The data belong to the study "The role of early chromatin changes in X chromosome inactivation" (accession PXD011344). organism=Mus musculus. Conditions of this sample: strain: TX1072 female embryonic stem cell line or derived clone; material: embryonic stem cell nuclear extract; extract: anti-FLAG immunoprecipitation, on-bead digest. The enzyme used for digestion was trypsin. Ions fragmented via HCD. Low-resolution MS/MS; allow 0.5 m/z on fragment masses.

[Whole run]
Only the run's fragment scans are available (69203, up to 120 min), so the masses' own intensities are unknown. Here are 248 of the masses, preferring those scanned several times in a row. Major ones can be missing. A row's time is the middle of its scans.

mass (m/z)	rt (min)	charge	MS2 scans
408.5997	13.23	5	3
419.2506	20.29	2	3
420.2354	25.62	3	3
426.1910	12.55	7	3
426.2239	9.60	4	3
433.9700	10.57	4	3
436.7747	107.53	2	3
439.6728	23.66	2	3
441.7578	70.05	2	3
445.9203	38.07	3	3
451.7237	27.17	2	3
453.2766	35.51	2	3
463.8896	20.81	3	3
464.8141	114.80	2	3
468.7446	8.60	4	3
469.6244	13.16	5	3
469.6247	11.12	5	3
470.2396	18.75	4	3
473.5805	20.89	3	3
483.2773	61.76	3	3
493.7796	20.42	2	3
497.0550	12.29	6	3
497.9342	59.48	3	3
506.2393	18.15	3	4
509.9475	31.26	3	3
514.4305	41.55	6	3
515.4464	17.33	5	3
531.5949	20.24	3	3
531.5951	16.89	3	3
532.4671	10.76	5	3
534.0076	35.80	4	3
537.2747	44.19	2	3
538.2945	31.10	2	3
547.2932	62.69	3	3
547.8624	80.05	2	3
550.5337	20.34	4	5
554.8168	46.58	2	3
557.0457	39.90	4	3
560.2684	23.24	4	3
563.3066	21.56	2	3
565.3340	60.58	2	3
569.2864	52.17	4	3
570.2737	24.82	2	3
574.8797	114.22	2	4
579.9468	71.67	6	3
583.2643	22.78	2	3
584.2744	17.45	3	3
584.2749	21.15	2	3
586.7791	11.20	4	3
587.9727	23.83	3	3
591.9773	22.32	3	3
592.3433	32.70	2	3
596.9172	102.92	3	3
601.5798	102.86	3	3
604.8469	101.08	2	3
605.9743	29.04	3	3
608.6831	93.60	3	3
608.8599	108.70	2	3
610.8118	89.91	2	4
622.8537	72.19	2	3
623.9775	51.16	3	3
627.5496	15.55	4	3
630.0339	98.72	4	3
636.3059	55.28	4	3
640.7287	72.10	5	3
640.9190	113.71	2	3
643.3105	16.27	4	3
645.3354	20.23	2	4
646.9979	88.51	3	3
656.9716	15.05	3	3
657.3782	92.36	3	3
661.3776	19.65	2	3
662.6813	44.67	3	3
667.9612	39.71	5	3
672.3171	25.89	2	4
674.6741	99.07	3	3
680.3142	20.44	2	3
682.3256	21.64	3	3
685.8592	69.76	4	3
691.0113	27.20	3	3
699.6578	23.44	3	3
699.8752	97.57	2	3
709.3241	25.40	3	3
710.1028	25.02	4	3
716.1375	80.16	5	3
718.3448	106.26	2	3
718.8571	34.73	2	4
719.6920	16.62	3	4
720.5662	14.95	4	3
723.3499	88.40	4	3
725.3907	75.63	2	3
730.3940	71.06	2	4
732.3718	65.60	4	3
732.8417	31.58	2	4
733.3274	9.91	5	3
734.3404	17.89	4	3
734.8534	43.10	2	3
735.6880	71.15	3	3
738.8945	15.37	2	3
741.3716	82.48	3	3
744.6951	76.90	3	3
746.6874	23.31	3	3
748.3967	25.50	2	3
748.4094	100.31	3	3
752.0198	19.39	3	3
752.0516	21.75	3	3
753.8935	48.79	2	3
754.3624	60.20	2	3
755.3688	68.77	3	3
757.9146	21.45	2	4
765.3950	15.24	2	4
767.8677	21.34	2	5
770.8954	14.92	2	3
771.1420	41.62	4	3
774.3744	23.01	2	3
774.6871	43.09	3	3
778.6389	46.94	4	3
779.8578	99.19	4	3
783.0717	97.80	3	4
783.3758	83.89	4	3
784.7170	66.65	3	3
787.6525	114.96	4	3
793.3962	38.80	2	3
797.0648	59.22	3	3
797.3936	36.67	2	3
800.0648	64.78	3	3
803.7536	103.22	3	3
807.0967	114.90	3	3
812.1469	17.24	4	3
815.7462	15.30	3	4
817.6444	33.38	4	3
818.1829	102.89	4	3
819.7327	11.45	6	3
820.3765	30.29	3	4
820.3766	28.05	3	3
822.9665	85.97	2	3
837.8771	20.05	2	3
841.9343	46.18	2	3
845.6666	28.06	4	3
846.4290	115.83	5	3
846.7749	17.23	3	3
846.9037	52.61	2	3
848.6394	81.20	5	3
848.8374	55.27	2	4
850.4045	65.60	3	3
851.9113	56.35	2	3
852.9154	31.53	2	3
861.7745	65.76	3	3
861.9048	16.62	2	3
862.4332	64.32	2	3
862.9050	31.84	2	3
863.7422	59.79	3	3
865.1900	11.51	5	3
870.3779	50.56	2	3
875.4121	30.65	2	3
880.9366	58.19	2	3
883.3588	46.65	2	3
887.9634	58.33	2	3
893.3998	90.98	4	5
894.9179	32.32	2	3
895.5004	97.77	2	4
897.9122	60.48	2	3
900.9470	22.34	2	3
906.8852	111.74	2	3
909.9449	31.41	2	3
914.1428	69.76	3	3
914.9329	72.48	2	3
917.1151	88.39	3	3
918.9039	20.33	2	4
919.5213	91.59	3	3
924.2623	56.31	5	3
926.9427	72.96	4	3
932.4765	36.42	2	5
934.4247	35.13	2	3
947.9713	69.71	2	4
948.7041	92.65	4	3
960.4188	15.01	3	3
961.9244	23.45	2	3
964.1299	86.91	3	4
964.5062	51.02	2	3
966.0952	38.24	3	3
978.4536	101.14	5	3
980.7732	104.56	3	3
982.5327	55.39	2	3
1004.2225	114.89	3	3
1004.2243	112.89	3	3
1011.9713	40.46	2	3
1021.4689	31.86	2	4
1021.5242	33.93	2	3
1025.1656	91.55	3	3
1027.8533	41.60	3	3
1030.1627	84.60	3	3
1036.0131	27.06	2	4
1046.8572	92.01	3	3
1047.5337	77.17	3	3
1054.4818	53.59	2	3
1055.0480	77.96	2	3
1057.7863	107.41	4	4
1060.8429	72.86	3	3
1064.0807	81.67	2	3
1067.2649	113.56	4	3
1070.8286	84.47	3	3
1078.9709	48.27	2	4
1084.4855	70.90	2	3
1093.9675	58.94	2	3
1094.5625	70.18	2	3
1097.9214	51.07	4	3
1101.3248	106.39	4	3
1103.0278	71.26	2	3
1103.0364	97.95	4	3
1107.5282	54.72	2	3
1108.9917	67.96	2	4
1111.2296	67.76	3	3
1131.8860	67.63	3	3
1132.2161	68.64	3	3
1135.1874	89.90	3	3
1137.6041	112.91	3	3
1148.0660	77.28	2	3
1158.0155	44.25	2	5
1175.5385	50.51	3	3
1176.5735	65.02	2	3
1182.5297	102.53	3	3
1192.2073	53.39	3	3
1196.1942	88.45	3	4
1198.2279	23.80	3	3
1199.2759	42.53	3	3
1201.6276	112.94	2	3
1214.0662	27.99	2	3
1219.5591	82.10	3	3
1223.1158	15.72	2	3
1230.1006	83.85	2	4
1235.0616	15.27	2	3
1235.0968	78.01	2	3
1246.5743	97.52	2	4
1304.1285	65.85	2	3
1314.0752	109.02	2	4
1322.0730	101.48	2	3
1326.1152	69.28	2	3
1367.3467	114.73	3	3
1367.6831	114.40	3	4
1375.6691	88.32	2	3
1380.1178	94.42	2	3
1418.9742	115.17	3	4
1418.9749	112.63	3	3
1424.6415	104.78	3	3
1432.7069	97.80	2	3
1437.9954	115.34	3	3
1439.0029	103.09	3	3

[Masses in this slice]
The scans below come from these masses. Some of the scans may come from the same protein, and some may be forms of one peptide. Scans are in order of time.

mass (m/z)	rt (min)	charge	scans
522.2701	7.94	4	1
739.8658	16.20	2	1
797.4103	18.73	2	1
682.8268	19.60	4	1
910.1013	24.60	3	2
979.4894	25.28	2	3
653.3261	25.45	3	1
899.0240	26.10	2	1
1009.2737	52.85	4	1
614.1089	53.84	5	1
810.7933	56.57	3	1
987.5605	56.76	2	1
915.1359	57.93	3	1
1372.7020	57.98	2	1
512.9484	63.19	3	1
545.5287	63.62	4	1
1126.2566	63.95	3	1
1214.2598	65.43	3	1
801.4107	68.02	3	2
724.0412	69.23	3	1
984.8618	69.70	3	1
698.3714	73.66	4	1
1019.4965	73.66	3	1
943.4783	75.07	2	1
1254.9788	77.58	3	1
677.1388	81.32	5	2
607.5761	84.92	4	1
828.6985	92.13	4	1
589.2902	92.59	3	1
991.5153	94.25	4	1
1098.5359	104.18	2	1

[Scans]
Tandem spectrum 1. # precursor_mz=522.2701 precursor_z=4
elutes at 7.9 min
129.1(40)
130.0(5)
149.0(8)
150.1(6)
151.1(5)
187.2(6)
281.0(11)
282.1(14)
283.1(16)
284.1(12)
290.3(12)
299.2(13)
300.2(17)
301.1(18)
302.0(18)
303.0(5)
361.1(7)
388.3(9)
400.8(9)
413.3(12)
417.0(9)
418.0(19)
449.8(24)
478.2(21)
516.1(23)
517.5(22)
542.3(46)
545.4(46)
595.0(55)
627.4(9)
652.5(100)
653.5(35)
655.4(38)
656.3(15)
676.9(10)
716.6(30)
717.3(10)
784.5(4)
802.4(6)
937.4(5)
Best candidate: RQQELKDVGNRDQMAAAR
P(correct): 90%
Source protein: Catenin alpha-1 (Ctnna1, P26231)
Fragment matches:
- 129.1: a1
- 299.2: y3-H2O
- 300.2: y3-NH3
- 388.3: y4
- 413.3: b3
- 449.8: b7++
- 478.2: y13+++
- 542.3: b4
- 545.4: y10++
- 595.0: y11++
- 627.4: a5
- 652.5: y12++
- 655.4: b5
- 656.3: b5 13C
- 716.6: y13++
- 784.5: b13++

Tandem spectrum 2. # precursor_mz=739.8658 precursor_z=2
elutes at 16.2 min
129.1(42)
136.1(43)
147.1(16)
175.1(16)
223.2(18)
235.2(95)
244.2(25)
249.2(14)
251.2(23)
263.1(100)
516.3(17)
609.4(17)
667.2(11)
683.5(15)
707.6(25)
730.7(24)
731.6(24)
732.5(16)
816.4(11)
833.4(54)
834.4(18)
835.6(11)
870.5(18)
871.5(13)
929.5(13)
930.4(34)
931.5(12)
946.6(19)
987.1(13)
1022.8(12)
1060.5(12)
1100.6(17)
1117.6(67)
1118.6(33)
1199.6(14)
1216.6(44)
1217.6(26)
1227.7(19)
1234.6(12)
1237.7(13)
Best candidate: VYVGNLGNNGNKTE
P(correct): 99%
Source protein: Serine/arginine-rich splicing factor 3 (Srsf3, P84104)
Fragment matches:
- 136.1: imm Y
- 235.2: a2
- 249.2: y2
- 263.1: b2
- 516.3: b5-NH3
- 816.4: y8-NH3
- 833.4: y8
- 834.4: y8 13C
- 929.5: y9-NH3
- 931.5: b9
- 946.6: y9
- 1060.5: y10
- 1100.6: y11-NH3
- 1117.6: y11
- 1118.6: y11 13C
- 1199.6: y12-NH3
- 1216.6: y12
- 1217.6: y12 13C

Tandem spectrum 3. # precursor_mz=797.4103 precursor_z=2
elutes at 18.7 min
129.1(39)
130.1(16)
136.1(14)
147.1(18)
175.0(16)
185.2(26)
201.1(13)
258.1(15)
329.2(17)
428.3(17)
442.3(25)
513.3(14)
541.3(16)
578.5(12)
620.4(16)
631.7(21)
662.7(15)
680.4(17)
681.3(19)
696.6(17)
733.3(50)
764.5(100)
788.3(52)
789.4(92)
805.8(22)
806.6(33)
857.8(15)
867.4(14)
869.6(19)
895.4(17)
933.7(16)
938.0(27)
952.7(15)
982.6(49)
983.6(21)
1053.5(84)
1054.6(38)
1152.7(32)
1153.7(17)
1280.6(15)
Best candidate: IAEQVASFQEEKSK
P(correct): 99%
Source protein: Catenin alpha-1 (Ctnna1, P26231)
Fragment matches:
- 129.1: y1-H2O
- 147.1: y1
- 185.2: b2
- 442.3: b4
- 513.3: a5
- 541.3: b5
- 620.4: y5
- 696.6: y12-H2O++
- 788.3: precursor-H2O++
- 789.4: precursor-NH3++
- 895.4: y7
- 982.6: y8
- 983.6: y8 13C
- 1053.5: y9
- 1054.6: y9 13C
- 1152.7: y10
- 1153.7: y10 13C
- 1280.6: y11

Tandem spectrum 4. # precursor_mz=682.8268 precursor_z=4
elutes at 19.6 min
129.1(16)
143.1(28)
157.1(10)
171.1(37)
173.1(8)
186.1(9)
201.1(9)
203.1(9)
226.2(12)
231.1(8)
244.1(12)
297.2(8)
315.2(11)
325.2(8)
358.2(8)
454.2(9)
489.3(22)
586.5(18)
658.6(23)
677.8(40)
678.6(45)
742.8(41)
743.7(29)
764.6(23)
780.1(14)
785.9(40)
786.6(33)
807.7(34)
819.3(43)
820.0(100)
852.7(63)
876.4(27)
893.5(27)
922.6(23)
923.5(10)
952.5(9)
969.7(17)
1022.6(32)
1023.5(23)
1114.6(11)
Best candidate: NAASQQDAVTEGAMPAATGKDQPPSTGK
P(correct): 90%
Source protein: Myb-binding protein 1A (Mybbp1a, Q7TPV4)
Fragment matches:
- 129.1: y1-H2O or b3++
- 186.1: b2
- 454.2: b5-H2O
- 489.3: y5
- 586.5: y6
- 677.8: y14++
- 786.6: b8
- 807.7: y17++ or b17++
- 922.6: y19++

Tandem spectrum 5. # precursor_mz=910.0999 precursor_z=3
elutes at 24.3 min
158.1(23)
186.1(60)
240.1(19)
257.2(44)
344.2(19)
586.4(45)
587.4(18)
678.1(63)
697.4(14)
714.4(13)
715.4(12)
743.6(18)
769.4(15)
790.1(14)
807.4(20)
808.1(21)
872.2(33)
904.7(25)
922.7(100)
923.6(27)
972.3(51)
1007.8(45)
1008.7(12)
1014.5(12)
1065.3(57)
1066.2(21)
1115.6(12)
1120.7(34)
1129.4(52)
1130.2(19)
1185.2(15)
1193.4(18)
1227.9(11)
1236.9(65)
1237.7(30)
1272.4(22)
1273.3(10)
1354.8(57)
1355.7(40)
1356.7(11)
Same neutral mass as scan 4, at another charge, but 5 min later. Recurring here: that scan's b2, y6, y14++ and y19++.
Best candidate: NAASQQDAVTEGAMPAATGKDQPPSTGK
P(correct): 99%
Source protein: Myb-binding protein 1A (Mybbp1a, Q7TPV4)
Fragment matches:
- 158.1: a2
- 186.1: b2
- 240.1: b3-NH3
- 257.2: b3
- 344.2: b4
- 586.4: y6
- 587.4: y6 13C
- 678.1: y14++
- 697.4: y7-NH3 or b7-H2O
- 714.4: y7
- 743.6: y15++
- 790.1: y24-H2O+++ or y24-NH3+++
- 807.4: b17++ or y17++
- 872.2: y18++
- 922.7: y19++
- 972.3: y20++
- 1007.8: y21++
- 1014.5: y10
- 1065.3: y22++
- 1115.6: y11
- 1120.7: b23++
- 1129.4: y23++
- 1193.4: y24++
- 1236.9: y25++
- 1272.4: y26++
- 1354.8: y14
- 1355.7: y14 13C

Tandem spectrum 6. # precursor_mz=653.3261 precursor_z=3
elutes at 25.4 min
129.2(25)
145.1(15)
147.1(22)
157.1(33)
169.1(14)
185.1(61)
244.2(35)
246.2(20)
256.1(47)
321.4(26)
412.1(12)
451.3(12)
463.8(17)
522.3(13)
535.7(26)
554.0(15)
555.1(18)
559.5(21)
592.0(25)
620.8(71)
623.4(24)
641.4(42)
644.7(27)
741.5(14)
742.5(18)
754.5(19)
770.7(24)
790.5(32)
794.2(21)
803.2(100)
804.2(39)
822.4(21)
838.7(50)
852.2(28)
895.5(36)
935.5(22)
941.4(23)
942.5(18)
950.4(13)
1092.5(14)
Best candidate: SPAPSNPTLS(ph)PSTPAKTPK
P(correct): 80%
Runners-up: SPAPSNPTLSPS(ph)TPAKTPK (5%)
The site of the modification is ambiguous.
Source protein: Myb-binding protein 1A (Mybbp1a, Q7TPV4)
Fragment matches, taking the likeliest candidate:
- 147.1: y1
- 157.1: a2
- 185.1: b2
- 244.2: y2
- 256.1: b3
- 321.4: y6++
- 463.8: y9++
- 555.1: y11-H3PO4++
- 592.0: y17+++ or y18-H3PO4+++
- 620.8: precursor-H3PO4+++
- 623.4: y6-H2O or a7
- 641.4: y6
- 742.5: y7
- 754.5: y15-H3PO4++
- 803.2: y16-H3PO4++ or y15++
- 838.7: y17-H3PO4++
- 852.2: y16++

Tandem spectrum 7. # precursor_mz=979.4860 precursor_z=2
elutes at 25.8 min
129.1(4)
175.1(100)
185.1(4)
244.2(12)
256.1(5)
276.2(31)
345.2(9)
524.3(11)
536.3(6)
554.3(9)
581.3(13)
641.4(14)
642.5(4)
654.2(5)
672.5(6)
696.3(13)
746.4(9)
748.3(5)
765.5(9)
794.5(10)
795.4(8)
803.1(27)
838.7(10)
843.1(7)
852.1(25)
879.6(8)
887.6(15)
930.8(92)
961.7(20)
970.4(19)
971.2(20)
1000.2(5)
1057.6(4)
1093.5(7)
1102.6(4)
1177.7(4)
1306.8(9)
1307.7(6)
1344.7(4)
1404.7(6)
Best candidate: SPAPSNPTLS(ph)PSTPAKTPK
P(correct): 35%
Runners-up: SPAPSNPTLSPST(ph)PAKTPK (35%); SPAPSNPTLSPS(ph)TPAKTPK (20%)
The site of the modification is ambiguous.
Source protein: Myb-binding protein 1A (Mybbp1a, Q7TPV4)
Fragment matches, taking the likeliest candidate:
- 129.1: y1-H2O
- 185.1: b2
- 244.2: y2
- 256.1: b3
- 345.2: y3
- 536.3: b6-H2O
- 554.3: b6
- 641.4: y6
- 642.5: y6 13C
- 794.5: y15-H2O++
- 803.1: y16-H3PO4++
- 838.7: y17-H3PO4++
- 843.1: y16-H2O++
- 852.1: y16++
- 887.6: y17++
- 930.8: precursor-H3PO4++
- 970.4: precursor-H2O++
- 1093.5: y10
- 1306.8: y13-H3PO4
- 1404.7: y13

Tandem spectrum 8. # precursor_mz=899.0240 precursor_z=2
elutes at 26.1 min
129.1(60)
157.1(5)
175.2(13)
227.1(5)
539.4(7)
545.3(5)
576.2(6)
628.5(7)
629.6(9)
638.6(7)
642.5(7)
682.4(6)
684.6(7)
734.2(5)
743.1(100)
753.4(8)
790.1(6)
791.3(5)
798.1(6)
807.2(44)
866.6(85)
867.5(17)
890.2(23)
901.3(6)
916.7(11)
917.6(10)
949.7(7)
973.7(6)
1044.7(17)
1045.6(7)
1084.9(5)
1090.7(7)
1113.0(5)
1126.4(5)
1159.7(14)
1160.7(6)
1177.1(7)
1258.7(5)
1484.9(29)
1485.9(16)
Best candidate: ALKPEVDKLNIMAAKR
P(correct): 99%
Source protein: Catenin alpha-1 (Ctnna1, P26231)
Fragment matches:
- 175.2: y1
- 539.4: b5
- 576.2: y5
- 743.1: y13++
- 753.4: b7
- 798.1: y14-H2O++
- 807.2: y14++
- 890.2: precursor-H2O++
- 916.7: y8
- 1044.7: y9
- 1045.6: y9 13C
- 1090.7: b10-H2O
- 1159.7: y10
- 1160.7: y10 13C
- 1258.7: y11
- 1484.9: y13
- 1485.9: y13 13C

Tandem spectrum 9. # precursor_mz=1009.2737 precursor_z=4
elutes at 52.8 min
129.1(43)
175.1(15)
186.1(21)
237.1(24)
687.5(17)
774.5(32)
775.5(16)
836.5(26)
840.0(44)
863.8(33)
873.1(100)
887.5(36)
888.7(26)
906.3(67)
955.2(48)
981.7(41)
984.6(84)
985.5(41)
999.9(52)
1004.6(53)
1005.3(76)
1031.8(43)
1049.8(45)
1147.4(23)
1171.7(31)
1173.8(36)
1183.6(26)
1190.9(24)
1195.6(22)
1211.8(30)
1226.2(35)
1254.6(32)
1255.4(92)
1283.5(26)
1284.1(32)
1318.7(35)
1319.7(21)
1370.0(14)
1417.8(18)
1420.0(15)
Best candidate: GKDTNGSQFFITTKPTPHLDGHHVVFGQVISGQEVVR isolated at M+1
P(correct): 85%
Source protein: Peptidyl-prolyl cis-trans isomerase G (Ppig, A2AR02)
Fragment matches:
- 175.1: y1
- 186.1: b2
- 687.5: y6
- 774.5: y7
- 775.5: y7 13C
- 840.0: b23+++
- 873.1: b24+++
- 887.5: y8
- 888.7: y8 13C
- 955.2: b26+++
- 984.6: y27+++
- 1004.6: precursor-H2O++++
- 1049.8: b29+++
- 1171.7: y11
- 1190.9: b22++
- 1195.6: b11
- 1254.6: y23++
- 1283.5: y35+++
- 1318.7: y12
- 1319.7: y12 13C
- 1417.8: y13
- 1420.0: y26++

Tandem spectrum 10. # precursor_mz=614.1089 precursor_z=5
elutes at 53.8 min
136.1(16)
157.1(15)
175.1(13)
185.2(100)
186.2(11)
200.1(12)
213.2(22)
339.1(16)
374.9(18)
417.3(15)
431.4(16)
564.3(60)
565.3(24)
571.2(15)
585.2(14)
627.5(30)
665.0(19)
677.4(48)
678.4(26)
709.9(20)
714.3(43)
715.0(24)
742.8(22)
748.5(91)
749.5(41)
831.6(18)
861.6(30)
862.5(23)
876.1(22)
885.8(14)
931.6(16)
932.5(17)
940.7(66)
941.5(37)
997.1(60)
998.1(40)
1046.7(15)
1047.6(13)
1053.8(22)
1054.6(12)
Best candidate: VIAQYHAVMN(deam)DHHTSEEELLAIFNRK
P(correct): 40%
Runners-up: VIAQ(deam)YHAVMNDHHTSEEELLAIFNRK (30%); VIAQYHAVMNDHHTSEEELLAIFNRK isolated at M+1 (5%)
Source protein: Cell growth-regulating nucleolar protein (Lyar, Q08288), if the peptide is right
Fragment matches, taking the likeliest candidate:
- 136.1: imm Y
- 185.2: a2
- 213.2: b2
- 374.9: y6++
- 417.3: y3
- 431.4: y7++
- 564.3: y4
- 565.3: y4 13C
- 677.4: y5
- 678.4: y5 13C
- 748.5: y6
- 749.5: y6 13C
- 831.6: y21+++
- 861.6: y7
- 885.8: y22+++

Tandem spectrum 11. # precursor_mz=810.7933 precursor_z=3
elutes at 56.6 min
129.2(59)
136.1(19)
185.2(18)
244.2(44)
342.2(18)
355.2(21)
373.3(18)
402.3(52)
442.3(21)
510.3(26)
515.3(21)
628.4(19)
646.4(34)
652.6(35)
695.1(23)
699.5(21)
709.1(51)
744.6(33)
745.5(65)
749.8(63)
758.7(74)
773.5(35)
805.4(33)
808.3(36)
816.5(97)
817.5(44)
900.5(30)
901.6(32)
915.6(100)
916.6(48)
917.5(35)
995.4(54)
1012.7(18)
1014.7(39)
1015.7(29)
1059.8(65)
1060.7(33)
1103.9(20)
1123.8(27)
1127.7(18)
Best candidate: IAKESQFLKEELVVAVEDVRK
P(correct): 99%
Source protein: Catenin alpha-1 (Ctnna1, P26231)
Fragment matches:
- 129.2: y1-H2O
- 185.2: b2
- 373.3: y6++
- 402.3: y3
- 442.3: b4
- 628.4: y5-H2O
- 646.4: y5
- 652.6: b11++
- 709.1: b12++
- 745.5: y6
- 758.7: b13++
- 773.5: y20+++
- 808.3: b14++
- 816.5: y7
- 817.5: y7 13C
- 900.5: b8-NH3
- 915.6: y8
- 916.6: y8 13C
- 995.4: y17++
- 1014.7: y9
- 1015.7: y9 13C
- 1059.8: y18++
- 1123.8: y19++
- 1127.7: y10

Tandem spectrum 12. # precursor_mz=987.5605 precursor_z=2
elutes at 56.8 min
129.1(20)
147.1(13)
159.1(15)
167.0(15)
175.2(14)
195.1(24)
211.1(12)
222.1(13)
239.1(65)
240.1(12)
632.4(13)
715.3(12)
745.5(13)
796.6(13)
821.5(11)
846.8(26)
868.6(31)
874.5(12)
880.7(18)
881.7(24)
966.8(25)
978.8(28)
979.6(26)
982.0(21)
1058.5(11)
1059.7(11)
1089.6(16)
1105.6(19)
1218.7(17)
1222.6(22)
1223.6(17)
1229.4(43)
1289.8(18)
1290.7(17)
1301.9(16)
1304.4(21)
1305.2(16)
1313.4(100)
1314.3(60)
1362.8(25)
Best candidate: VNGLTTVALKDTSTEALLK
P(correct): 90%
Source protein: Transcriptional repressor p66 alpha (Gatad2a, Q8CHY6)
Fragment matches:
- 129.1: y1-H2O
- 147.1: y1
- 745.5: y14++
- 978.8: precursor-H2O++
- 1105.6: y10
- 1218.7: y11
- 1289.8: y12
- 1290.7: y12 13C

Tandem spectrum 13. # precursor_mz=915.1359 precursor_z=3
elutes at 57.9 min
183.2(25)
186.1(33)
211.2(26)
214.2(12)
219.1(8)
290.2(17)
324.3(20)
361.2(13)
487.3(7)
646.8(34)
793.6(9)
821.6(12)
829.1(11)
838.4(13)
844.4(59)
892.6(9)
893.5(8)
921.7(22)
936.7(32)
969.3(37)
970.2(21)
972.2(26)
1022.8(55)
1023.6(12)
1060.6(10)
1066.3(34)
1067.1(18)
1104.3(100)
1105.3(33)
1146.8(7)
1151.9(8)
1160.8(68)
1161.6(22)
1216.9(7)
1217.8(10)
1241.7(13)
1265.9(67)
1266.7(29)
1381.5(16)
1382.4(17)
Best candidate: NVPILYTASQACLQHPDVAAYKANR
P(correct): 99%
Source protein: Catenin alpha-1 (Ctnna1, P26231)
Fragment matches:
- 186.1: a2
- 214.2: b2
- 793.6: y7 or y14++
- 829.1: y15++
- 844.4: y23+++
- 892.6: y8
- 936.7: y17++
- 972.2: y18++
- 1022.8: y19++
- 1104.3: y20++ or y10
- 1160.8: y21++
- 1216.9: y22++
- 1241.7: y11
- 1265.9: y23++

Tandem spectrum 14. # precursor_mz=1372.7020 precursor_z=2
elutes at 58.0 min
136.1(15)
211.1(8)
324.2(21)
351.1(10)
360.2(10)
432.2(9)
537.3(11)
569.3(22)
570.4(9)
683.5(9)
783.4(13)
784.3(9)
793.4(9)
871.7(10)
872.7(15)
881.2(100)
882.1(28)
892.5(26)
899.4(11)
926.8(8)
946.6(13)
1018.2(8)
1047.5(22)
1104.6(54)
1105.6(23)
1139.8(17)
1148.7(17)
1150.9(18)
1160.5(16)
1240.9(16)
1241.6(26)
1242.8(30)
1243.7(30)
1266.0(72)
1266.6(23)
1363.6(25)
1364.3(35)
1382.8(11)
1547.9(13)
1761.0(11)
Best candidate: NVPILYTASQACLQHPDVAAYKANR isolated at M+1
P(correct): 85%
Source protein: Catenin alpha-1 (Ctnna1, P26231)
Fragment matches:
- 136.1: imm Y
- 360.2: y3
- 537.3: b5
- 683.5: b6-NH3
- 783.4: b7-H2O
- 784.3: b7-H2O 13C
- 793.4: y7
- 872.7: b8
- 892.5: y8
- 926.8: b17++
- 1104.6: y10
- 1105.6: y10 13C
- 1160.5: y21++
- 1241.6: y11
- 1266.0: y23++
- 1363.6: precursor-H2O++

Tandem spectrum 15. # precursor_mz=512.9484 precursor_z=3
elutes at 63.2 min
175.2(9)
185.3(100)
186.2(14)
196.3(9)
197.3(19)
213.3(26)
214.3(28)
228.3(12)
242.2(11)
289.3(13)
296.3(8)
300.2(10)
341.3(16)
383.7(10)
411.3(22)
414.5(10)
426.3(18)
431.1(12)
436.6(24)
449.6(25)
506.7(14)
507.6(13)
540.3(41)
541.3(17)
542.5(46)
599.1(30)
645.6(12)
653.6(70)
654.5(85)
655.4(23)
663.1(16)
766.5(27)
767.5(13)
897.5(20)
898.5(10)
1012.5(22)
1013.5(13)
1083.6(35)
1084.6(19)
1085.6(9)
Best candidate: LVQLADMLLNHNR
P(correct): 99%
Source protein: Myb-binding protein 1A (Mybbp1a, Q7TPV4)
Fragment matches:
- 175.2: y1
- 185.3: a2
- 213.3: b2
- 289.3: y2
- 300.2: y7+++
- 341.3: b3
- 383.7: y6++
- 426.3: y3
- 449.6: y7++
- 540.3: y4
- 541.3: y4 13C
- 542.5: y9++
- 599.1: y10++
- 653.6: y5
- 663.1: y11++
- 766.5: y6
- 767.5: y6 13C
- 897.5: y7
- 898.5: y7 13C
- 1012.5: y8
- 1013.5: y8 13C
- 1083.6: y9
- 1084.6: y9 13C

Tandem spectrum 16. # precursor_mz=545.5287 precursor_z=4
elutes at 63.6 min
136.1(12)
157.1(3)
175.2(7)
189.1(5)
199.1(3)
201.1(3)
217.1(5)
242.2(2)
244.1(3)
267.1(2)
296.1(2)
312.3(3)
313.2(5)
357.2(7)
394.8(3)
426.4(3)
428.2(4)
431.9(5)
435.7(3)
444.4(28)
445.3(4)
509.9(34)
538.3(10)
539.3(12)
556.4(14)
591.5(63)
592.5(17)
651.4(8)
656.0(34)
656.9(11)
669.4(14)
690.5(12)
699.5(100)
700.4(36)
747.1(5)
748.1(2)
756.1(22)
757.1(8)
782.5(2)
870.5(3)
Best candidate: QALQDLLSEYMGNAGRKER
P(correct): 99%
Source protein: Catenin alpha-1 (Ctnna1, P26231)
Fragment matches:
- 136.1: imm Y
- 175.2: y1
- 296.1: b3-NH3
- 313.2: b3
- 444.4: y8++
- 509.9: y9++
- 538.3: b5-H2O
- 539.3: b5-NH3
- 556.4: b5
- 591.5: y10++
- 651.4: b6-H2O
- 656.0: y11++
- 669.4: b6
- 690.5: y12-H2O++
- 699.5: y12++
- 756.1: y13++
- 782.5: b7

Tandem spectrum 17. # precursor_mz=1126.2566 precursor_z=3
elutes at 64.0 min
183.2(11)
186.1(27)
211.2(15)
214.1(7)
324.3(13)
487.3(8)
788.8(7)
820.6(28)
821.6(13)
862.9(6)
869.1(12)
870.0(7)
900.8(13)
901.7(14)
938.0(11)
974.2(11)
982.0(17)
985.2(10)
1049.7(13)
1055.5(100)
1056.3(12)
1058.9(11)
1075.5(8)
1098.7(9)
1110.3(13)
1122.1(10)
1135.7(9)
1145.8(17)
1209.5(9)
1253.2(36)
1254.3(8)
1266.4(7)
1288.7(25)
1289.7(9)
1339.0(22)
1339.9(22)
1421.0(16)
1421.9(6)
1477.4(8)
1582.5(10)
Relative to scan 13, this peptide measures about 633.36 Da heavier. Recurring here: scan 13's b2. Shifted by that mass, divided by the ion's charge: scan 13's y15++ to 1145.8 (y20++ here), y17++ to 1253.2 (y22++ here), y18++ to 1288.7 (y23++ here), y19++ to 1339.0 (y24++ here), y21++ to 1477.4 (y26++ here).
Best candidate: NVPILYTASQACLQHPDVAAYKAN(deam)RDLIYK
P(correct): 60%
Runners-up: NVPILYTASQACLQ(deam)HPDVAAYKANRDLIYK (10%)
The site of the modification is ambiguous.
Source protein: Catenin alpha-1 (Ctnna1, P26231), if the peptide is right
Fragment matches, taking the likeliest candidate:
- 186.1: a2
- 214.1: b2
- 820.6: b15++
- 869.1: b16++
- 938.0: y16++
- 1055.5: y28+++
- 1058.9: y18++
- 1110.3: y19++
- 1145.8: y20++
- 1209.5: y21++
- 1253.2: y22++
- 1288.7: y23++
- 1339.0: y24++
- 1421.0: y25++ or b26++
- 1477.4: y26++
- 1582.5: y28++

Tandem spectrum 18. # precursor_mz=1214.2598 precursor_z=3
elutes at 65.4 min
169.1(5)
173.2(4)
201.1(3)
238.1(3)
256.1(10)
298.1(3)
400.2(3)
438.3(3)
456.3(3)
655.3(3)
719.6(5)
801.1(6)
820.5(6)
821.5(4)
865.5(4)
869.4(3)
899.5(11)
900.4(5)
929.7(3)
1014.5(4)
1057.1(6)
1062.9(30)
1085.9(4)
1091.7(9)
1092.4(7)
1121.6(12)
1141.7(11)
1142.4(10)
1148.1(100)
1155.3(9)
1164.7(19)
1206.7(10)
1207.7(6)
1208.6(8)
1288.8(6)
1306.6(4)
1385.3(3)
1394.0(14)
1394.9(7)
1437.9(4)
Best candidate: SLPASPSQSPLSSNNSNGSVEYPVKVDGPWAQQGR
P(correct): 90%
Source protein: Zinc finger protein 217 (Zfp217, Q3U0X6)
Fragment matches:
- 173.2: a2
- 201.1: b2
- 298.1: b3
- 438.3: b5-H2O
- 456.3: b5
- 801.1: y14++
- 865.5: y15++
- 899.5: y8
- 900.4: y8 13C
- 929.7: y26+++
- 1014.5: y9
- 1062.9: y30+++
- 1091.7: y31+++
- 1141.7: y33-H2O+++
- 1288.8: y24++
- 1394.0: y26++
- 1437.9: y13

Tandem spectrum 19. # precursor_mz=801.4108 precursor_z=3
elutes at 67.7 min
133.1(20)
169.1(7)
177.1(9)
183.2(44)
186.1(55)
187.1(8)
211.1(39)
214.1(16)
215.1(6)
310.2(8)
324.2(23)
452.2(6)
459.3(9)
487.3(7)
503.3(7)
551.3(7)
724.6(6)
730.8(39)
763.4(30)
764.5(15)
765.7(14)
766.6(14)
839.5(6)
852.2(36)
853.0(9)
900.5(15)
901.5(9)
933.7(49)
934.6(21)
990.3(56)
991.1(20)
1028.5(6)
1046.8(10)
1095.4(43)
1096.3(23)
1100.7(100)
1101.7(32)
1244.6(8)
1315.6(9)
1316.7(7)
Compared with scan 13, this peptide measures about 341.18 Da lighter. Recurring here: scan 13's b2. Moved by the same mass, divided by the ion's charge: that scan's y8 to 551.3 (y5 here), y11 to 900.5 (y8 here), y19++ to 852.2 (y16++ here), y21++ to 990.3 (y18++ here), y23++ to 1095.4 (y20++ here).
Best candidate: NVPILYTASQACLQHPDVAAYK
P(correct): 99%
Source protein: Catenin alpha-1 (Ctnna1, P26231)
Fragment matches:
- 186.1: a2
- 214.1: b2
- 310.2: y2
- 452.2: y4
- 551.3: y5
- 724.6: y20-H2O+++
- 730.8: y20+++
- 763.4: y7
- 764.5: y7 13C
- 852.2: y16++
- 900.5: y8
- 901.5: y8 13C
- 933.7: y17++
- 990.3: y18++
- 1028.5: y9
- 1046.8: y19++ or b20++
- 1095.4: y20++
- 1244.6: y11
- 1315.6: y12
- 1316.7: y12 13C

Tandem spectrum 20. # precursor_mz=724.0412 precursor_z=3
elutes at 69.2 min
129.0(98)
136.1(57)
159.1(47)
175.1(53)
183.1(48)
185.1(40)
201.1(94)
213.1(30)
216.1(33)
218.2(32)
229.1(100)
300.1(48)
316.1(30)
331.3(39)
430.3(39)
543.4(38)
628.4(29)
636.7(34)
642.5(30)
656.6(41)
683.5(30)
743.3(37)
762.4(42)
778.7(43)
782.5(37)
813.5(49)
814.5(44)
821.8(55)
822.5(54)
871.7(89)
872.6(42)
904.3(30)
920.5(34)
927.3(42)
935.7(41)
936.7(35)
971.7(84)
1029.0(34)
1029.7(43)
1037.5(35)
Best candidate: LDAEVSKWD(-h2o)DSGNDIIVLAK
P(correct): 30%
Runners-up: LDAEVSKWDD(-h2o)SGNDIIVLAK (30%); LDAEVS(-h2o)KWDDSGNDIIVLAK (20%); LDAEVSKWDDS(-h2o)GNDIIVLAK (5%)
The site of the modification is ambiguous.
Source protein: Catenin alpha-1 (Ctnna1, P26231), if the peptide is right
Fragment matches, taking the likeliest candidate:
- 159.1: imm W
- 201.1: a2
- 218.2: y2
- 229.1: b2
- 300.1: b3
- 331.3: y3
- 430.3: y4
- 543.4: y5
- 642.5: y18-NH3+++ or y18-H2O+++
- 656.6: y6
- 743.3: b7
- 778.7: y14++
- 821.8: y15++
- 871.7: y16++
- 920.5: b17++
- 971.7: y18++
- 1029.0: y19++
- 1029.7: y10

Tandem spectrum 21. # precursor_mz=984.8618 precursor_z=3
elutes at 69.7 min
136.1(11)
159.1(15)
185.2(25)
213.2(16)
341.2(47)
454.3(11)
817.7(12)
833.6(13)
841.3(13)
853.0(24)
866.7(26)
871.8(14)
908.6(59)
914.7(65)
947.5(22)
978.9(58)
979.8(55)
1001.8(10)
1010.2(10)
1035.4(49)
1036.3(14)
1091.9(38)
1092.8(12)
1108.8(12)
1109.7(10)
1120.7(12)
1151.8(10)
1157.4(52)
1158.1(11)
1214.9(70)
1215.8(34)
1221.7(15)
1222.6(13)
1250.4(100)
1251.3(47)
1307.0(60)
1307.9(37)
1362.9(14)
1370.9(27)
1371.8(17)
Relative to scan 15, this peptide measures about 1415.74 Da heavier. Shared peaks include scan 15's b2 and b3. Moved by the same mass, divided by the ion's charge: scan 15's y6++ to 1091.9 (y19++ here), y7++ to 1157.4 (y20++ here), y9++ to 1250.4 (y22++ here), y10++ to 1307.0 (y23++ here), y11++ to 1370.9 (y24++ here).
Best candidate: LVQLADMLLNHNRNVTSVTSLTTQQR
P(correct): 99%
Source protein: Myb-binding protein 1A (Mybbp1a, Q7TPV4)
Fragment matches:
- 185.2: a2
- 213.2: b2
- 341.2: b3
- 454.3: b4
- 833.6: y7
- 853.0: y15++
- 866.7: b15++
- 871.8: y23+++
- 947.5: y25+++
- 1010.2: b18++
- 1035.4: y18++
- 1091.9: y19++
- 1120.7: y10
- 1151.8: b21-H2O++
- 1157.4: y20++
- 1214.9: y21++
- 1221.7: y11
- 1222.6: y11 13C
- 1250.4: y22++
- 1307.0: y23++
- 1362.9: b12
- 1370.9: y24++

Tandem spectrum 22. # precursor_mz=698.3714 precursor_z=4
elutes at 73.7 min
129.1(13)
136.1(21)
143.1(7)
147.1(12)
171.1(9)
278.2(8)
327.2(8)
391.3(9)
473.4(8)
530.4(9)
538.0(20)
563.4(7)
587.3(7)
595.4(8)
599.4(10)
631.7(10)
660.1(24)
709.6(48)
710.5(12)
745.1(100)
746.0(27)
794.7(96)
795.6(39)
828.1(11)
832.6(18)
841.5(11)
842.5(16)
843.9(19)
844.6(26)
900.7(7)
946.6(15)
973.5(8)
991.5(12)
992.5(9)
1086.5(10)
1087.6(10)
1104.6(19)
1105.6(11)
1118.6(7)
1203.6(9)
Best candidate: ESQFLKEELVVAVEDVRKQGDLMK
P(correct): 99%
Source protein: Catenin alpha-1 (Ctnna1, P26231)
Fragment matches:
- 129.1: y1-H2O
- 147.1: y1
- 278.2: y2
- 327.2: b3-H2O
- 391.3: y3
- 473.4: y12+++
- 538.0: y9++
- 563.4: y5
- 587.3: b5-H2O
- 595.4: y10++
- 660.1: y11++
- 709.6: y12++
- 745.1: y13++
- 794.7: y14++
- 843.9: y15++
- 900.7: y16++
- 973.5: b8-H2O
- 991.5: b8
- 992.5: b8 13C
- 1086.5: b9-H2O
- 1104.6: b9
- 1105.6: b9 13C
- 1203.6: b10

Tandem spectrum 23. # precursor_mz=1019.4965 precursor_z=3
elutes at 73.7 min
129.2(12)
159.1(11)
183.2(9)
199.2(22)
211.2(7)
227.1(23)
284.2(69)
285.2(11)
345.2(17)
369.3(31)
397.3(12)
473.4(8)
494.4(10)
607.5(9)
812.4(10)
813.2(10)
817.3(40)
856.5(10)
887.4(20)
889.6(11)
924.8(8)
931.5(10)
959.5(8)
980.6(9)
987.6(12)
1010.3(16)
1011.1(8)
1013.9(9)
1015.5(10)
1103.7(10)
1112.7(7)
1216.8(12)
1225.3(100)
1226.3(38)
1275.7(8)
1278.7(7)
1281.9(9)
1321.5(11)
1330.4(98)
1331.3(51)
Best candidate: LLGLPLPEQGDQDGSQEEEMSSLEKPTK isolated at M+1
P(correct): 65%
Runners-up: LLGLPLPEQGDQDGSQ(deam)EEEMSSLEKPTK (10%); LLGLPLPEQGDQ(deam)DGSQEEEMSSLEKPTK (5%); LLGLPLPEQ(deam)GDQDGSQEEEMSSLEKPTK (5%)
Source protein: Nucleolar protein 12 (Nol12, Q8BG17)
Fragment matches, taking the likeliest candidate:
- 129.2: y1-H2O
- 199.2: a2
- 227.1: b2
- 284.2: b3
- 345.2: y3
- 369.3: a4
- 397.3: b4
- 473.4: y4
- 494.4: b5
- 607.5: b6
- 812.4: y14++
- 817.3: y22+++
- 887.4: y24+++
- 889.6: y8 or b17++
- 924.8: y25+++
- 1225.3: y22++
- 1278.7: y11
- 1281.9: y23++
- 1330.4: y24++

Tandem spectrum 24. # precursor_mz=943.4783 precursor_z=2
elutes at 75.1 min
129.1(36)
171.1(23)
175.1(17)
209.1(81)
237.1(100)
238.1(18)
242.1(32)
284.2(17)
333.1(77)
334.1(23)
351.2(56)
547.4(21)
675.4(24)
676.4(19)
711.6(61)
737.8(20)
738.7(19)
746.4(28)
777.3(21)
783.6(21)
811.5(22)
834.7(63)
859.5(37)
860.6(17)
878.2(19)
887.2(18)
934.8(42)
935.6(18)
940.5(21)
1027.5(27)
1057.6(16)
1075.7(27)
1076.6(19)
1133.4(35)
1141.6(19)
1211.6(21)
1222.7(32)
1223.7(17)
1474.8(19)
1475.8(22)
Best candidate: HVNPVQALSEFKAMDSI
P(correct): 99%
Source protein: Catenin alpha-1 (Ctnna1, P26231)
Fragment matches:
- 209.1: a2
- 237.1: b2
- 333.1: b3-H2O
- 334.1: y3 or b3-NH3
- 351.2: b3
- 547.4: b5
- 675.4: b6
- 711.6: b13++
- 746.4: b7
- 811.5: y7
- 834.7: b15++
- 859.5: b8
- 860.6: b8 13C
- 878.2: b16++
- 934.8: precursor-H2O++
- 940.5: y8
- 1027.5: y9
- 1057.6: b10-H2O
- 1075.7: b10
- 1076.6: b10 13C
- 1211.6: y11
- 1222.7: b11
- 1223.7: b11 13C

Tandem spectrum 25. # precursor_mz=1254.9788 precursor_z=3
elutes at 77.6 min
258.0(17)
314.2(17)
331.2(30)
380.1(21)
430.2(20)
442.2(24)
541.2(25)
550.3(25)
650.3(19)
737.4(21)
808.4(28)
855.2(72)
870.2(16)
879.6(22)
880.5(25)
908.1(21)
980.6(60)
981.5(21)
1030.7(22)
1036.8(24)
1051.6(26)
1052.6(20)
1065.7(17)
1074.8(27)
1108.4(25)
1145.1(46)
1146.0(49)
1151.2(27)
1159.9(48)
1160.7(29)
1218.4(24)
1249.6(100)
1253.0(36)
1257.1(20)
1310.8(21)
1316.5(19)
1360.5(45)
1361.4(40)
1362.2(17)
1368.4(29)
Best candidate: IAEQVASFQEEKSKLDAEVSKWDDSGNDIIVLAK
P(correct): 90%
Source protein: Catenin alpha-1 (Ctnna1, P26231)
Fragment matches:
- 314.2: b3 or y3-NH3
- 331.2: y3
- 430.2: y4
- 442.2: b4
- 541.2: b5
- 880.5: y16++
- 980.6: y18++
- 1036.8: b28+++
- 1145.1: b31+++
- 1159.9: b21++
- 1253.0: b22++
- 1257.1: y23-H2O++
- 1360.5: b12
- 1361.4: b12 13C

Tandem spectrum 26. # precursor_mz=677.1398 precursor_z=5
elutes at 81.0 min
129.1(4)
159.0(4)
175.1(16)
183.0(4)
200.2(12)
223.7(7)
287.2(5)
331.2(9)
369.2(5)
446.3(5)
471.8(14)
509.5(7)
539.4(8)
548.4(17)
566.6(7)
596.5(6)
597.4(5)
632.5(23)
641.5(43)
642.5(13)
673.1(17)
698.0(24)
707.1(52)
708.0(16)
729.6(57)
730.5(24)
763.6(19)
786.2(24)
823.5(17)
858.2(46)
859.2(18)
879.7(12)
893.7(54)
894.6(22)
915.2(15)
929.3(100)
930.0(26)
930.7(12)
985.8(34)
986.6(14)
Best candidate: FRPSLEERLESIISGAALMADSSCTRDDRR
P(correct): 90%
Source protein: Catenin alpha-1 (Ctnna1, P26231) (or a close relative)
Fragment matches:
- 175.1: y1
- 223.7: y3++
- 287.2: b2-NH3
- 331.2: y2
- 446.3: y3
- 548.4: y9++
- 641.5: y11++
- 673.1: b11++
- 707.1: y12++
- 729.6: b12++
- 763.6: y13++
- 786.2: b13++
- 858.2: b15++
- 893.7: b16++
- 929.3: b17++
- 985.8: b18++

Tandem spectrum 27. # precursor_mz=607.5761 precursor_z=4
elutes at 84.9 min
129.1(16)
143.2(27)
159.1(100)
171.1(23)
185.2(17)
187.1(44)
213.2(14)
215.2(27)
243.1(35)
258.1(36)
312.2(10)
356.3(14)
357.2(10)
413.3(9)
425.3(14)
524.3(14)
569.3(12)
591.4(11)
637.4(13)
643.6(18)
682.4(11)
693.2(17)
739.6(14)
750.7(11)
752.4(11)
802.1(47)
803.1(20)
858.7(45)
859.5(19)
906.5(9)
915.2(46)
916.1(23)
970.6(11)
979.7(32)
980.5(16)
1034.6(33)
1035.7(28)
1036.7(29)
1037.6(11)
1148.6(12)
Best candidate: SVAVLELICDVHNPGQDLVIHR
P(correct): 99%
Source protein: General transcription factor 3C polypeptide 4 (Gtf3c4, Q8BMQ2)
Fragment matches:
- 159.1: a2
- 187.1: b2
- 213.2: y3++
- 258.1: b3
- 312.2: y2
- 425.3: y3
- 524.3: y4
- 637.4: y5
- 643.6: y11++
- 693.2: y12++
- 750.7: y13++
- 752.4: y6
- 802.1: y14++
- 858.7: y15++
- 915.2: y16++
- 970.6: y17-H2O++
- 979.7: y17++
- 1034.6: y9
- 1148.6: y10

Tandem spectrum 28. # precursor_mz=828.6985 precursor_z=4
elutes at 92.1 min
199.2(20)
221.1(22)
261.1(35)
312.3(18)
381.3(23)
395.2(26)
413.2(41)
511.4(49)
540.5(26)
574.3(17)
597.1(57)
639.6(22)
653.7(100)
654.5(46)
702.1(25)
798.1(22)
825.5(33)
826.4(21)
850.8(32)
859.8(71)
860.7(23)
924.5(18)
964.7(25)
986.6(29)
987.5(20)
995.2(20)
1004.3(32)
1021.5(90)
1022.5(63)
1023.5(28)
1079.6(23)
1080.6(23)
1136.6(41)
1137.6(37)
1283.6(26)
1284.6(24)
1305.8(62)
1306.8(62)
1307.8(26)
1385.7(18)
Best candidate: LIKDRPAAVDLLPPMSPLTFDPVSEEVYAK
P(correct): 90%
Source protein: HAUS augmin-like complex, subunit 6 (Haus6, Q6NV99)
Fragment matches:
- 199.2: a2
- 381.3: y3
- 413.2: y7++
- 511.4: y9++
- 540.5: b10++
- 597.1: b11++
- 653.7: b12++
- 702.1: b13++
- 798.1: y14++
- 825.5: y7
- 826.4: y7 13C
- 859.8: b16++
- 924.5: y8
- 964.7: b9 or b18++
- 986.6: y27+++
- 995.2: y18-H2O++
- 1004.3: y18++
- 1021.5: y9
- 1022.5: y9 13C
- 1079.6: b10
- 1136.6: y10
- 1137.6: y10 13C
- 1283.6: y11
- 1284.6: y11 13C
- 1305.8: b12
- 1306.8: b12 13C

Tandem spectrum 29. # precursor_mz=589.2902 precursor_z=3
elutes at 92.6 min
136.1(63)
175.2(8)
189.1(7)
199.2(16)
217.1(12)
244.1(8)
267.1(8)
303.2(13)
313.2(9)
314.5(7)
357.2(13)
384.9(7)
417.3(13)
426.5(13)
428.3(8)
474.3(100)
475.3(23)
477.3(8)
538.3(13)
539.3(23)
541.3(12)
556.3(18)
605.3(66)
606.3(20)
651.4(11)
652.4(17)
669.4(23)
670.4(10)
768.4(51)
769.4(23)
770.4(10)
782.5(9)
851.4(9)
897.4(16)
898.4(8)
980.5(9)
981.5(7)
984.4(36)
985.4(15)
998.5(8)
Against scan 16, this peptide measures about 413.24 Da lighter. Shared peaks include that scan's b3, b5, b6, b7 and y1. Shifted by that mass, divided by the ion's charge: scan 16's y10++ to 384.9 (y7++ here).
Best candidate: QALQDLLSEYMGNAGR
P(correct): 99%
Source protein: Catenin alpha-1 (Ctnna1, P26231)
Fragment matches:
- 136.1: imm Y
- 175.2: y1
- 303.2: y3
- 313.2: b3
- 384.9: y7++
- 417.3: y4
- 426.5: b8-H2O++
- 474.3: y5
- 475.3: y5 13C
- 538.3: b5-H2O
- 539.3: b5-NH3
- 556.3: b5
- 605.3: y6
- 606.3: y6 13C
- 651.4: b6-H2O
- 652.4: b6-NH3
- 669.4: b6
- 670.4: b6 13C
- 768.4: y7
- 769.4: y7 13C
- 782.5: b7
- 897.4: y8
- 898.4: y8 13C
- 980.5: b9-H2O
- 984.4: y9
- 985.4: y9 13C
- 998.5: b9

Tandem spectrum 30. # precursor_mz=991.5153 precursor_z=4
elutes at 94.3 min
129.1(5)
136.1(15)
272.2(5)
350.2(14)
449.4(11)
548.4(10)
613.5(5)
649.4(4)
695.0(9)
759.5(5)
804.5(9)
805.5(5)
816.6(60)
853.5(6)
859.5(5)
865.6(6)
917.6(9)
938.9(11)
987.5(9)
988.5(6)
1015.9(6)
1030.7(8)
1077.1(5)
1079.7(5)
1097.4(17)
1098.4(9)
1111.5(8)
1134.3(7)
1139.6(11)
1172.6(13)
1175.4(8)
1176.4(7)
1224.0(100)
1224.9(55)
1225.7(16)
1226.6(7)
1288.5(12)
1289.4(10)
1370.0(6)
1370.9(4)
Best candidate: VIHVVTSEMDNYEPGVYTEKVLEATKLLSNTVMPR
P(correct): 90%
Source protein: Catenin alpha-1 (Ctnna1, P26231)
Fragment matches:
- 136.1: imm Y
- 272.2: y2
- 350.2: b3
- 449.4: b4
- 548.4: b5
- 613.5: b11++
- 649.4: b6
- 695.0: b12++
- 804.5: y7
- 805.5: y7 13C
- 816.6: y22+++
- 859.5: y23+++
- 865.6: b8
- 917.6: y8
- 1015.9: y18++
- 1030.7: y9
- 1097.4: y19++
- 1111.5: b10
- 1139.6: y30+++
- 1172.6: y31+++
- 1175.4: y21++
- 1224.0: y22++
- 1288.5: y23++
- 1370.0: y24++

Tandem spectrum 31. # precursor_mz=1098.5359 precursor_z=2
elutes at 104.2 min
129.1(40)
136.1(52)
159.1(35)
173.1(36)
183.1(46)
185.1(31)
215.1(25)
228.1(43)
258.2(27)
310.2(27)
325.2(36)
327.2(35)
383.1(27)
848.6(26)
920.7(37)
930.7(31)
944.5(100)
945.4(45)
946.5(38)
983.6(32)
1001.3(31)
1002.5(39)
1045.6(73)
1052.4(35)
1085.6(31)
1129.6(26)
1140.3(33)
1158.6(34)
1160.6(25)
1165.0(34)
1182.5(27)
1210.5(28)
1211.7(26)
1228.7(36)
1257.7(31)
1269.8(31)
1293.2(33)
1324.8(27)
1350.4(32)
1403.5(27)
Best candidate: unassigned

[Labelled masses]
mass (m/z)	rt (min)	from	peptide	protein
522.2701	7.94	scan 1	RQQELKDVGNRDQMAAAR	Ctnna1
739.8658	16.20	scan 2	VYVGNLGNNGNKTE	Srsf3
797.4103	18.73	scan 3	IAEQVASFQEEKSK	Ctnna1
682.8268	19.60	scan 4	NAASQQDAVTEGAMPAATGKDQPPSTGK	Mybbp1a
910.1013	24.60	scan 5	NAASQQDAVTEGAMPAATGKDQPPSTGK	Mybbp1a
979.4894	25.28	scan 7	SPAPSNPTLS(ph)PSTPAKTPK (site uncertain)	Mybbp1a
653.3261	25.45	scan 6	SPAPSNPTLS(ph)PSTPAKTPK (site uncertain)	Mybbp1a
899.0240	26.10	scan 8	ALKPEVDKLNIMAAKR	Ctnna1
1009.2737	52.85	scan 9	GKDTNGSQFFITTKPTPHLDGHHVVFGQVISGQEVVR isolated at M+1	Ppig
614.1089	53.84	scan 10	VIAQYHAVMN(deam)DHHTSEEELLAIFNRK (only a guess)	Lyar, if the peptide is right
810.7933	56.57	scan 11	IAKESQFLKEELVVAVEDVRK	Ctnna1
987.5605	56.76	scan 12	VNGLTTVALKDTSTEALLK	Gatad2a
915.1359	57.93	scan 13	NVPILYTASQACLQHPDVAAYKANR	Ctnna1
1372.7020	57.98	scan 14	NVPILYTASQACLQHPDVAAYKANR isolated at M+1	Ctnna1
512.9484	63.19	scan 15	LVQLADMLLNHNR	Mybbp1a
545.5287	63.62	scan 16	QALQDLLSEYMGNAGRKER	Ctnna1
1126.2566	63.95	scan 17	NVPILYTASQACLQHPDVAAYKAN(deam)RDLIYK (uncertain)	Ctnna1, if the peptide is right
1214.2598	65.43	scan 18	SLPASPSQSPLSSNNSNGSVEYPVKVDGPWAQQGR	Zfp217
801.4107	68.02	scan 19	NVPILYTASQACLQHPDVAAYK	Ctnna1
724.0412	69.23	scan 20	LDAEVSKWD(-h2o)DSGNDIIVLAK (only a guess)	Ctnna1, if the peptide is right
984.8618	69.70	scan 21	LVQLADMLLNHNRNVTSVTSLTTQQR	Mybbp1a
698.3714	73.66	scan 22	ESQFLKEELVVAVEDVRKQGDLMK	Ctnna1
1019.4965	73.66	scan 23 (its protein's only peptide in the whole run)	LLGLPLPEQGDQDGSQEEEMSSLEKPTK isolated at M+1 (modification uncertain)	Nol12 (rests on one peptide)
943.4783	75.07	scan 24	HVNPVQALSEFKAMDSI	Ctnna1
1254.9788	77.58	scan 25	IAEQVASFQEEKSKLDAEVSKWDDSGNDIIVLAK	Ctnna1
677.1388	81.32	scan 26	FRPSLEERLESIISGAALMADSSCTRDDRR	Ctnna1 (or a close relative)
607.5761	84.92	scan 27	SVAVLELICDVHNPGQDLVIHR	Gtf3c4
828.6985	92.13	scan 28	LIKDRPAAVDLLPPMSPLTFDPVSEEVYAK	Haus6
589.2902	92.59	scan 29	QALQDLLSEYMGNAGR	Ctnna1
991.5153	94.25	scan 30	VIHVVTSEMDNYEPGVYTEKVLEATKLLSNTVMPR	Ctnna1
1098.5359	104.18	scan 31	unassigned	-

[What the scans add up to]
- Scans 1, 3, 8, 11, 13, 14, 16, 19, 22, 24, 25, 26, 29 and 30: 13 peptides of Catenin alpha-1 (Ctnna1, P26231). These scans cover residues 79-105, 179-211, 217-241, 301-330, 342-360, 552-586, 684-717 and 890-906 of its 906 residues. 1 of the peptides could also come from a close relative. Scans 17 and 20 may belong here too.
- Scans 4, 5, 6, 7, 15 and 21: 4 peptides of Myb-binding protein 1A (Mybbp1a, Q7TPV4). These scans cover residues 543-568, 1195-1222 and 1244-1262 of its 1344 residues.